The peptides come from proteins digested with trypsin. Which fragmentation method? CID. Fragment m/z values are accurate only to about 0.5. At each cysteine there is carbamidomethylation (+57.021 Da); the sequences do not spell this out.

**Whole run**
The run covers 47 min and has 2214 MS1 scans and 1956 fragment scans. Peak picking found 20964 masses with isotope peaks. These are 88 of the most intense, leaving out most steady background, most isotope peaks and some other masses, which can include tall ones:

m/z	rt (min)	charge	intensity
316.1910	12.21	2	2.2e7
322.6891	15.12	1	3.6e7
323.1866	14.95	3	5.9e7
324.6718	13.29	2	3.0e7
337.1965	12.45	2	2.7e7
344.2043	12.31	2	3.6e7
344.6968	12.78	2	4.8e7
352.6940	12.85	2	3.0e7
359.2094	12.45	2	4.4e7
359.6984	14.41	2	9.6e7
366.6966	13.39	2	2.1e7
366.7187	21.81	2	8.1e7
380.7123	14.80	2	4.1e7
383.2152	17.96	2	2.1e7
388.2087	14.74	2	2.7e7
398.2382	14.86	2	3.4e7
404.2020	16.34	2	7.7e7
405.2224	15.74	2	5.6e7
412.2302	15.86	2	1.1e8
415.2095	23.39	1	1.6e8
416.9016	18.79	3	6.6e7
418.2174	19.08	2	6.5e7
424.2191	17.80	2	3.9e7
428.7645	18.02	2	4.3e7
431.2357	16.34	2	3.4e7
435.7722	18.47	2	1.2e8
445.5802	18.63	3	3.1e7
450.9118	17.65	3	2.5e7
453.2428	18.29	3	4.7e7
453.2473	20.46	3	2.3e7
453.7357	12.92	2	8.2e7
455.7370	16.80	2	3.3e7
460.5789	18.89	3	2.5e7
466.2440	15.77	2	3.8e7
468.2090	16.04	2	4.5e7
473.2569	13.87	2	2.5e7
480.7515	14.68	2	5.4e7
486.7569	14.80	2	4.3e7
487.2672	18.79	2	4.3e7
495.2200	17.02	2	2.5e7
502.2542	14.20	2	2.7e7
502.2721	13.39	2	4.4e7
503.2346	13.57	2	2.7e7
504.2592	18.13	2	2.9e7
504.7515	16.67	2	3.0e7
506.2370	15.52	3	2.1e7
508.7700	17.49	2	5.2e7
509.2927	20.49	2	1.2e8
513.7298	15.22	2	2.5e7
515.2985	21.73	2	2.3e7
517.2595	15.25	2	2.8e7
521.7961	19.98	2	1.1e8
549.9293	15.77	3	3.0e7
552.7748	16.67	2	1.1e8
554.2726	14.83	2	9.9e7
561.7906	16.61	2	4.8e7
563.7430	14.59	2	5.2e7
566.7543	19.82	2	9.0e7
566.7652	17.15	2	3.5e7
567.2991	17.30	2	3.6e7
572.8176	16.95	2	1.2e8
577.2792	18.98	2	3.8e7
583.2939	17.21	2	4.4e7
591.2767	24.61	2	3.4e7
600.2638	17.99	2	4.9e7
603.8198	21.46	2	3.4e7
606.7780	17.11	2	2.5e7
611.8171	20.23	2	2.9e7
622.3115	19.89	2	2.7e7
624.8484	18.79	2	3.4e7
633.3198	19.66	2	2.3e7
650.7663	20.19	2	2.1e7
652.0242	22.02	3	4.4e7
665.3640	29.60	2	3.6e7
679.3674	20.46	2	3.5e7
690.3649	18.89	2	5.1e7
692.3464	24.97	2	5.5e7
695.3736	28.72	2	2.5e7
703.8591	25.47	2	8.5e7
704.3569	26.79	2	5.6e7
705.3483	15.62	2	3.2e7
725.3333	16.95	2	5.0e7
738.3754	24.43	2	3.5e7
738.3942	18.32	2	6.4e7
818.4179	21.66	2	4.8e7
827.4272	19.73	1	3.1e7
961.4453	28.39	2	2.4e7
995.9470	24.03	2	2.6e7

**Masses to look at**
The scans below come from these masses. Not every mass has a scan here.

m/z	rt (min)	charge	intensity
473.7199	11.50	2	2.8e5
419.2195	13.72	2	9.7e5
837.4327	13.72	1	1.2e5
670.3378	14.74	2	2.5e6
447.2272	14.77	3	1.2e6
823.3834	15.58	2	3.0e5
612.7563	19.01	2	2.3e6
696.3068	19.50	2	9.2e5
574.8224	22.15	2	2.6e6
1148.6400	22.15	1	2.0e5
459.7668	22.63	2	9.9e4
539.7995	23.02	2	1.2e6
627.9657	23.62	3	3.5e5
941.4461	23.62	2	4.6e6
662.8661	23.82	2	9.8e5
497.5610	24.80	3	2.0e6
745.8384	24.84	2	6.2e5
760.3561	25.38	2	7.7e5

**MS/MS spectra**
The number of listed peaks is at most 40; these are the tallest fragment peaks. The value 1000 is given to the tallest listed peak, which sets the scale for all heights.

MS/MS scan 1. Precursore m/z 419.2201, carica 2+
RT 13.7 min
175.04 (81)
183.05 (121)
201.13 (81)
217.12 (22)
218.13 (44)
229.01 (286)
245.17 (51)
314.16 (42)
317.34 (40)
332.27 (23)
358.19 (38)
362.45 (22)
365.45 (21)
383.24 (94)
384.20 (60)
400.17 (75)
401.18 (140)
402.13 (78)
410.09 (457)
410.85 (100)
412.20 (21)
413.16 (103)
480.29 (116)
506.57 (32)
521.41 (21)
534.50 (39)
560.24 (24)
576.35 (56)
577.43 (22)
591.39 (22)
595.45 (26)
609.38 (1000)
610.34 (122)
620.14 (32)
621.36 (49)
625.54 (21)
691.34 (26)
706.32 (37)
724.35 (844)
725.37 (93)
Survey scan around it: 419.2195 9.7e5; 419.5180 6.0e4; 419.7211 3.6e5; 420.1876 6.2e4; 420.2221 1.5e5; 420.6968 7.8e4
Proposed peptide: IDEYVAK
ID confidence: confident
Annotated peaks:
175.04 (81) none
183.05 (121) none
201.13 (81) a2 or y2-NH3
217.12 (22) none
218.13 (44) y2
229.01 (286) b2
245.17 (51) none
314.16 (42) none
317.34 (40) y3
332.27 (23) none
358.19 (38) b3
362.45 (22) none
365.45 (21) none
383.24 (94) none
384.20 (60) none
400.17 (75) none
401.18 (140) none
402.13 (78) none
410.09 (457) precursor-H2O^2
410.85 (100) none
412.20 (21) none
413.16 (103) none
480.29 (116) y4
506.57 (32) none
521.41 (21) none
534.50 (39) none
560.24 (24) none
576.35 (56) none
577.43 (22) none
591.39 (22) y5-H2O
595.45 (26) none
609.38 (1000) y5
610.34 (122) y5 isotope
620.14 (32) none
621.36 (49) none
625.54 (21) none
691.34 (26) b6
706.32 (37) y6-H2O
724.35 (844) y6
725.37 (93) y6 isotope

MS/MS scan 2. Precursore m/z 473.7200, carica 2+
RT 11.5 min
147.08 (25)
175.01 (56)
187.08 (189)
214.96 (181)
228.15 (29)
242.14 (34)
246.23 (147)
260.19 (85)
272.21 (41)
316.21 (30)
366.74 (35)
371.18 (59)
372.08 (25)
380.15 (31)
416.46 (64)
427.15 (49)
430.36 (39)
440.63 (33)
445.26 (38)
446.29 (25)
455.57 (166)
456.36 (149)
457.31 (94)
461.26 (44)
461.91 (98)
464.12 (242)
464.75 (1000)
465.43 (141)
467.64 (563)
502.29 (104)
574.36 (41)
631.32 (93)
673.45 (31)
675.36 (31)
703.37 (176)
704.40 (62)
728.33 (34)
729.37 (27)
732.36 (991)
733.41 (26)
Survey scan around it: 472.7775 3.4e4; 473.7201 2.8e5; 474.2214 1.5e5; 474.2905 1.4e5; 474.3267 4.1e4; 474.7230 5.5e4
Proposed peptide: DVTEPEEK
ID confidence: likely
Annotated peaks:
147.08 (25) y1
175.01 (56) none
187.08 (189) a2
214.96 (181) b2
228.15 (29) none
242.14 (34) none
246.23 (147) none
260.19 (85) none
272.21 (41) none
316.21 (30) b3
366.74 (35) y6^2
371.18 (59) none
372.08 (25) none
380.15 (31) none
416.46 (64) y7^2
427.15 (49) b4-H2O
430.36 (39) none
440.63 (33) none
445.26 (38) b4
446.29 (25) none
455.57 (166) none
456.36 (149) none
457.31 (94) none
461.26 (44) none
461.91 (98) none
464.12 (242) none
464.75 (1000) precursor-H2O^2
465.43 (141) none
467.64 (563) none
502.29 (104) y4
574.36 (41) none
631.32 (93) y5
673.45 (31) none
675.36 (31) none
703.37 (176) none
704.40 (62) none
728.33 (34) none
729.37 (27) none
732.36 (991) y6
733.41 (26) y6 isotope

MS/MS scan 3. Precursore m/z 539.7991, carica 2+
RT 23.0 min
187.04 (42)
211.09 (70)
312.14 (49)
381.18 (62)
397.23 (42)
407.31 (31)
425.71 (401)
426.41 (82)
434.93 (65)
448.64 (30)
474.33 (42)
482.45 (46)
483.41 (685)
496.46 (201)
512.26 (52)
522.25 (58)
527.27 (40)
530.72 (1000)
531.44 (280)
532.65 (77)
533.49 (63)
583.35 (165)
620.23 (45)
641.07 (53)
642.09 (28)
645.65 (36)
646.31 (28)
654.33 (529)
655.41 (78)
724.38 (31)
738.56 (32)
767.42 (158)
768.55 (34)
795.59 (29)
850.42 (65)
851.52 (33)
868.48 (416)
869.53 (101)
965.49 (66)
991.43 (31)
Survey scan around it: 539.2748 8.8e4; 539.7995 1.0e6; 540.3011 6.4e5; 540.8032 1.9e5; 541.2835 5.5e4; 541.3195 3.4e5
Proposed peptide: LPTIAAMAYK
ID confidence: confident
Annotated peaks:
187.04 (42) none
211.09 (70) b2
312.14 (49) b3
381.18 (62) y3
397.23 (42) a4
407.31 (31) b4-H2O
425.71 (401) y8-H2O^2
426.41 (82) none
434.93 (65) y8^2
448.64 (30) none
474.33 (42) none
482.45 (46) none
483.41 (685) y9^2
496.46 (201) b5
512.26 (52) y4
522.25 (58) none
527.27 (40) none
530.72 (1000) precursor-H2O^2
531.44 (280) none
532.65 (77) none
533.49 (63) none
583.35 (165) y5
620.23 (45) none
641.07 (53) none
642.09 (28) none
645.65 (36) none
646.31 (28) none
654.33 (529) y6
655.41 (78) y6 isotope
724.38 (31) none
738.56 (32) none
767.42 (158) y7
768.55 (34) y7 isotope
795.59 (29) none
850.42 (65) y8-H2O
851.52 (33) none
868.48 (416) y8
869.53 (101) y8 isotope
965.49 (66) y9
991.43 (31) none

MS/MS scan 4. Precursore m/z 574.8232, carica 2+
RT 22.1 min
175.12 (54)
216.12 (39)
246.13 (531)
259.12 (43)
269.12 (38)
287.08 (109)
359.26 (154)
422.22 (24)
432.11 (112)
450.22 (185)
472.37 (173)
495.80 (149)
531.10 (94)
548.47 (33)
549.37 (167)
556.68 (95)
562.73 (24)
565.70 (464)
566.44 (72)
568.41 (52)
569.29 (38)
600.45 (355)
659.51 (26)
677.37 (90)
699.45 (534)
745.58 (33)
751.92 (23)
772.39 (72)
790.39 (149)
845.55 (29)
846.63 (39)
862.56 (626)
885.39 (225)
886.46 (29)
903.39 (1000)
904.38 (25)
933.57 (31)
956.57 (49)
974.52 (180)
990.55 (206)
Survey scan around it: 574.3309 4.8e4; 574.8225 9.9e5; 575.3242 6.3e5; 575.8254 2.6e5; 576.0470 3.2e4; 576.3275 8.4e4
Proposed peptide: SAGAYVQILAR
ID confidence: confident
Annotated peaks:
175.12 (54) y1
216.12 (39) b3
246.13 (531) y2
259.12 (43) a4
269.12 (38) b4-H2O
287.08 (109) b4
359.26 (154) y3
422.22 (24) a5
432.11 (112) b5-H2O or y7^2
450.22 (185) b5
472.37 (173) y4
495.80 (149) y9^2
531.10 (94) none
548.47 (33) none
549.37 (167) b6
556.68 (95) none
562.73 (24) none
565.70 (464) precursor-H2O^2
566.44 (72) none
568.41 (52) none
569.29 (38) none
600.45 (355) y5
659.51 (26) none
677.37 (90) b7
699.45 (534) y6
745.58 (33) none
751.92 (23) none
772.39 (72) b8-H2O
790.39 (149) b8
845.55 (29) y7-NH3
846.63 (39) none
862.56 (626) y7
885.39 (225) b9-H2O
886.46 (29) none
903.39 (1000) b9
904.38 (25) b9 isotope
933.57 (31) y8
956.57 (49) b10-H2O
974.52 (180) b10
990.55 (206) y9

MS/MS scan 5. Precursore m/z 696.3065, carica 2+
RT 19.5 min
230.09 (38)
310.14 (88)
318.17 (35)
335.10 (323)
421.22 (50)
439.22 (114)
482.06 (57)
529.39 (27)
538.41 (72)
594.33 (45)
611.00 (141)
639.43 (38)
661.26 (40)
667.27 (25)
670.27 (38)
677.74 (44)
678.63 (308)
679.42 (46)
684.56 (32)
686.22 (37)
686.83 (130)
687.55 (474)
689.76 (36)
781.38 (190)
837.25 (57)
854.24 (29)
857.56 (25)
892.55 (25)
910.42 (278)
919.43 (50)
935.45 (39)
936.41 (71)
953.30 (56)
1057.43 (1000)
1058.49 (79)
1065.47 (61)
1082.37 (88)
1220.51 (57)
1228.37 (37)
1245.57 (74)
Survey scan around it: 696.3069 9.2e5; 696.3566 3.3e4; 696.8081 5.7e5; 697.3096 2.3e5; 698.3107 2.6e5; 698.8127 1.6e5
Proposed peptide: NGYFENEVEYK
ID confidence: confident
Annotated peaks:
230.09 (38) none
310.14 (88) y2
318.17 (35) b3-NH3
335.10 (323) b3
421.22 (50) y3-H2O
439.22 (114) y3
482.06 (57) b4
529.39 (27) y8^2
538.41 (72) y4
594.33 (45) b5-NH3
611.00 (141) y9^2
639.43 (38) y10^2
661.26 (40) none
667.27 (25) y5
670.27 (38) none
677.74 (44) none
678.63 (308) none
679.42 (46) none
684.56 (32) none
686.22 (37) none
686.83 (130) none
687.55 (474) precursor-H2O^2
689.76 (36) none
781.38 (190) y6
837.25 (57) b7-NH3
854.24 (29) b7
857.56 (25) none
892.55 (25) none
910.42 (278) y7
919.43 (50) none
935.45 (39) b8-H2O
936.41 (71) b8-NH3
953.30 (56) b8
1057.43 (1000) y8
1058.49 (79) y8 isotope
1065.47 (61) b9-NH3
1082.37 (88) b9
1220.51 (57) y9
1228.37 (37) b10-NH3
1245.57 (74) b10

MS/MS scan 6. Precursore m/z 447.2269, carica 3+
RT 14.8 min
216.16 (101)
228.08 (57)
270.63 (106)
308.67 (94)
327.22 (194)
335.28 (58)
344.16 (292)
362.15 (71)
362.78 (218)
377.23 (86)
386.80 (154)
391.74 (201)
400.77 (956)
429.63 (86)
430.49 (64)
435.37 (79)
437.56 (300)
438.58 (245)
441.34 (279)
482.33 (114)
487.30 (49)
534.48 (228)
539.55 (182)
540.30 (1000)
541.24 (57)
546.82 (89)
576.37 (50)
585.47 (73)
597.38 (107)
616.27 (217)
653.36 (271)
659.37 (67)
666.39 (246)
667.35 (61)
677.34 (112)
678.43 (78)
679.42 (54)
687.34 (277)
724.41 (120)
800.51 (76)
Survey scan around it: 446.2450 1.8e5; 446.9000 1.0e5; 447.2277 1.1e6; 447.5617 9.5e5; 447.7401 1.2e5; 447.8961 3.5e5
Proposed peptide: SKAEAEALYQ(deam)TK
ID confidence: confident
Annotated peaks:
216.16 (101) b2
228.08 (57) none
270.63 (106) y4^2
308.67 (94) b6^2
327.22 (194) y5^2
335.28 (58) b7-H2O^2
344.16 (292) b7^2
362.15 (71) none
362.78 (218) y6^2
377.23 (86) y3
386.80 (154) none
391.74 (201) b8-H2O^2
400.77 (956) b8^2
429.63 (86) none
430.49 (64) none
435.37 (79) none
437.56 (300) none
438.58 (245) none
441.34 (279) precursor-H2O^3
482.33 (114) b9^2
487.30 (49) b5
534.48 (228) none
539.55 (182) none
540.30 (1000) y4
541.24 (57) y4 isotope
546.82 (89) b10^2
576.37 (50) none
585.47 (73) none
597.38 (107) b11^2
616.27 (217) b6
653.36 (271) y5
659.37 (67) none
666.39 (246) none
667.35 (61) none
677.34 (112) none
678.43 (78) none
679.42 (54) none
687.34 (277) b7
724.41 (120) y6
800.51 (76) b8

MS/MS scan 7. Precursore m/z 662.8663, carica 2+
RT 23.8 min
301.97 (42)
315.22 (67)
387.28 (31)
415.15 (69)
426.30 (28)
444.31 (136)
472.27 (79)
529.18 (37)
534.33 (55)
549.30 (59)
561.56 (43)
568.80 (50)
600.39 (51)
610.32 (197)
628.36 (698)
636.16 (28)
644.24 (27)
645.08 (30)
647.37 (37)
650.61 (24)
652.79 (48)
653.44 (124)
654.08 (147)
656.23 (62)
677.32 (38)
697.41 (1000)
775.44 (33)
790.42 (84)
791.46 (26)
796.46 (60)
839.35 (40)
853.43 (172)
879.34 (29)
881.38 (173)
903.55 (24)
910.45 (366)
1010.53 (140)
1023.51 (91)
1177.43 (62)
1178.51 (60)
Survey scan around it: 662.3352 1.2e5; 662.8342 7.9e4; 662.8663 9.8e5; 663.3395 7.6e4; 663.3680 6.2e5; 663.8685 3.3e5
Proposed peptide: GMLLGGVPGVEPAK
ID confidence: confident
Annotated peaks:
301.97 (42) b3
315.22 (67) y3
387.28 (31) a4
415.15 (69) b4
426.30 (28) y4-H2O
444.31 (136) y4 or a5
472.27 (79) b5
529.18 (37) b6
534.33 (55) none
549.30 (59) none
561.56 (43) none
568.80 (50) y12^2
600.39 (51) none
610.32 (197) b7-H2O
628.36 (698) b7
636.16 (28) none
644.24 (27) none
645.08 (30) none
647.37 (37) none
650.61 (24) none
652.79 (48) none
653.44 (124) none
654.08 (147) precursor-H2O^2
656.23 (62) none
677.32 (38) none
697.41 (1000) y7
775.44 (33) none
790.42 (84) none
791.46 (26) none
796.46 (60) y8
839.35 (40) none
853.43 (172) y9
879.34 (29) none
881.38 (173) b10
903.55 (24) none
910.45 (366) y10
1010.53 (140) b11
1023.51 (91) y11
1177.43 (62) none
1178.51 (60) none

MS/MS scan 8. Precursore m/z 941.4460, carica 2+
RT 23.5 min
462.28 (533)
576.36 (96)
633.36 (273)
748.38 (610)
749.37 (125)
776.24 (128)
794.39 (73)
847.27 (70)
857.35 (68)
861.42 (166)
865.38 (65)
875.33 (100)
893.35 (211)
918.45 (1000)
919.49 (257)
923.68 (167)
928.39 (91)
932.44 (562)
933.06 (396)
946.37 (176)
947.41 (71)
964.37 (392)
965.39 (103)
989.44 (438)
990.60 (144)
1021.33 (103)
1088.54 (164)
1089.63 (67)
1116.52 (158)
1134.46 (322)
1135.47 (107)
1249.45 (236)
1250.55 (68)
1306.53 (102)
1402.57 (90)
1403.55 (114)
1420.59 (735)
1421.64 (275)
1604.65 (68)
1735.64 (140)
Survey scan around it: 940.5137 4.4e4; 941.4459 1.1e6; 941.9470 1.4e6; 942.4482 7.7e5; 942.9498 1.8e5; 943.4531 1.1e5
Proposed peptide: VSTFETEVAGLDGNPSMK
ID confidence: confident
Annotated peaks:
462.28 (533) y4
576.36 (96) y5
633.36 (273) y6
748.38 (610) y7
749.37 (125) y7 isotope
776.24 (128) b7-H2O
794.39 (73) b7
847.27 (70) none
857.35 (68) none
861.42 (166) y8
865.38 (65) a8
875.33 (100) b8-H2O
893.35 (211) b8
918.45 (1000) y9
919.49 (257) y9 isotope
923.68 (167) none
928.39 (91) none
932.44 (562) precursor-H2O^2
933.06 (396) none
946.37 (176) b9-H2O
947.41 (71) b9-H2O isotope
964.37 (392) b9
965.39 (103) b9 isotope
989.44 (438) y10
990.60 (144) y10 isotope
1021.33 (103) b10
1088.54 (164) y11
1089.63 (67) y11 isotope
1116.52 (158) b11-H2O
1134.46 (322) b11
1135.47 (107) b11 isotope
1249.45 (236) b12
1250.55 (68) b12 isotope
1306.53 (102) b13
1402.57 (90) b14-H2O
1403.55 (114) b14-NH3
1420.59 (735) b14
1421.64 (275) b14 isotope
1604.65 (68) b16
1735.64 (140) b17

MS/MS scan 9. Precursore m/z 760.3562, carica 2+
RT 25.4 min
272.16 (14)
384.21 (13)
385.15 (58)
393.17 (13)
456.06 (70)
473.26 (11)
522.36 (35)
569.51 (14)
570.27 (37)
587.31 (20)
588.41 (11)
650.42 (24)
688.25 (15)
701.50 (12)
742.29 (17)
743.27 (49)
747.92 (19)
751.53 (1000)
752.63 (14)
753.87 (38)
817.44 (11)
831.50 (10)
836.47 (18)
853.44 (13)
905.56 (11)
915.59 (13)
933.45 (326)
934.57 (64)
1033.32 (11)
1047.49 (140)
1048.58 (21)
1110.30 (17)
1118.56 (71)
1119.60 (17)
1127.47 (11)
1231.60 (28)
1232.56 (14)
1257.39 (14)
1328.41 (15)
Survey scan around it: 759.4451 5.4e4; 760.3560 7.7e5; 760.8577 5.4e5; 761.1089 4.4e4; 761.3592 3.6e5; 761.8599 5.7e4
Proposed peptide: QCIANPWQEFAR
ID confidence: confident
Annotated peaks:
272.16 (14) none
384.21 (13) none
385.15 (58) b3-NH3
393.17 (13) none
456.06 (70) none
473.26 (11) none
522.36 (35) y4
569.51 (14) none
570.27 (37) b5-NH3
587.31 (20) none
588.41 (11) none
650.42 (24) y5
688.25 (15) none
701.50 (12) none
742.29 (17) none
743.27 (49) none
747.92 (19) none
751.53 (1000) precursor-H2O^2
752.63 (14) none
753.87 (38) none
817.44 (11) none
831.50 (10) none
836.47 (18) none
853.44 (13) none
905.56 (11) none
915.59 (13) none
933.45 (326) y7
934.57 (64) y7 isotope
1033.32 (11) none
1047.49 (140) y8
1048.58 (21) y8 isotope
1110.30 (17) none
1118.56 (71) y9
1119.60 (17) y9 isotope
1127.47 (11) none
1231.60 (28) y10
1232.56 (14) y10 isotope
1257.39 (14) none
1328.41 (15) none

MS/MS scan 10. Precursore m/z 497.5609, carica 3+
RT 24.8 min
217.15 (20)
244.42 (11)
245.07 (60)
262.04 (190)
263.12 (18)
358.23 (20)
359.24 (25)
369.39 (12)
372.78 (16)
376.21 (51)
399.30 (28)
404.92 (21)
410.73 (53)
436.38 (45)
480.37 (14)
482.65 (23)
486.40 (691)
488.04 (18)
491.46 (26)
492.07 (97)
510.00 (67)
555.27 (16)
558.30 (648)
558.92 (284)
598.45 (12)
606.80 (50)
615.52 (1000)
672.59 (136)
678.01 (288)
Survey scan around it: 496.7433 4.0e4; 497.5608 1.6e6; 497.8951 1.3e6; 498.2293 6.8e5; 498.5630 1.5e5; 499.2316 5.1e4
Proposed peptide: FNNPFGQMWHGR
ID confidence: confident
Annotated peaks:
217.15 (20) none
244.42 (11) none
245.07 (60) b2-NH3
262.04 (190) b2
263.12 (18) none
358.23 (20) none
359.24 (25) b3-NH3
369.39 (12) none
372.78 (16) none
376.21 (51) b3
399.30 (28) none
404.92 (21) none
410.73 (53) y10^3
436.38 (45) y7^2
480.37 (14) none
482.65 (23) none
486.40 (691) none
488.04 (18) none
491.46 (26) none
492.07 (97) none
510.00 (67) y8^2
555.27 (16) none
558.30 (648) y9^2
558.92 (284) none
598.45 (12) none
606.80 (50) none
615.52 (1000) y10^2
672.59 (136) y11^2
678.01 (288) none

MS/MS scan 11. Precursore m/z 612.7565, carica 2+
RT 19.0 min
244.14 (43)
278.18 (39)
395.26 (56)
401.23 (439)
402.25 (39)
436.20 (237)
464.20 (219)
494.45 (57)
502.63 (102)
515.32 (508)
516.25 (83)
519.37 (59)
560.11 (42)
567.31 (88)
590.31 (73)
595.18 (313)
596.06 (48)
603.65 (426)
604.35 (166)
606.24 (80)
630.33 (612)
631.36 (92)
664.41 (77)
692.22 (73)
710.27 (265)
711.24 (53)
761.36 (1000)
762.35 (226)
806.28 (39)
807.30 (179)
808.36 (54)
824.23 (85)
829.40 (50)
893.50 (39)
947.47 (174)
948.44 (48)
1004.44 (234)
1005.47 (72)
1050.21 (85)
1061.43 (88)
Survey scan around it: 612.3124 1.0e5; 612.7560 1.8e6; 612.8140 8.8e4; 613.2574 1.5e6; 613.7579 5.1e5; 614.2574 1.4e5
Proposed peptide: YGGWMDNPER
ID confidence: confident
Annotated peaks:
244.14 (43) none
278.18 (39) b3
395.26 (56) none
401.23 (439) y3
402.25 (39) y3 isotope
436.20 (237) a4
464.20 (219) b4
494.45 (57) none
502.63 (102) y8^2
515.32 (508) y4
516.25 (83) y4 isotope
519.37 (59) none
560.11 (42) none
567.31 (88) a5
590.31 (73) none
595.18 (313) b5
596.06 (48) b5 isotope
603.65 (426) precursor-H2O^2
604.35 (166) none
606.24 (80) none
630.33 (612) y5
631.36 (92) y5 isotope
664.41 (77) none
692.22 (73) b6-H2O
710.27 (265) b6
711.24 (53) b6 isotope
761.36 (1000) y6
762.35 (226) y6 isotope
806.28 (39) b7-H2O
807.30 (179) b7-NH3
808.36 (54) b7-NH3 isotope
824.23 (85) b7
829.40 (50) none
893.50 (39) none
947.47 (174) y7
948.44 (48) y7 isotope
1004.44 (234) y8
1005.47 (72) y8 isotope
1050.21 (85) none
1061.43 (88) y9

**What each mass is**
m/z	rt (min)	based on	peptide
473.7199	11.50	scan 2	DVTEPEEK (uncertain)
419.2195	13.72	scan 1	IDEYVAK
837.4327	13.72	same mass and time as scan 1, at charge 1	IDEYVAK
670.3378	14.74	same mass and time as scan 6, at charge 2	SKAEAEALYQ(deam)TK
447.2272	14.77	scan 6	SKAEAEALYQ(deam)TK
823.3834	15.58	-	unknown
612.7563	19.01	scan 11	YGGWMDNPER
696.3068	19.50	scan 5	NGYFENEVEYK
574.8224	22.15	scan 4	SAGAYVQILAR
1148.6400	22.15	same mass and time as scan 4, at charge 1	SAGAYVQILAR
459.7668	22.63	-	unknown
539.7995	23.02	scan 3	LPTIAAMAYK
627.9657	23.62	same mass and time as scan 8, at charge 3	VSTFETEVAGLDGNPSMK
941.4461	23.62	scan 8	VSTFETEVAGLDGNPSMK
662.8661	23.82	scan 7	GMLLGGVPGVEPAK
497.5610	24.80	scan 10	FNNPFGQMWHGR
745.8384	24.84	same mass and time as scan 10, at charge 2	FNNPFGQMWHGR
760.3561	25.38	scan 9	QCIANPWQEFAR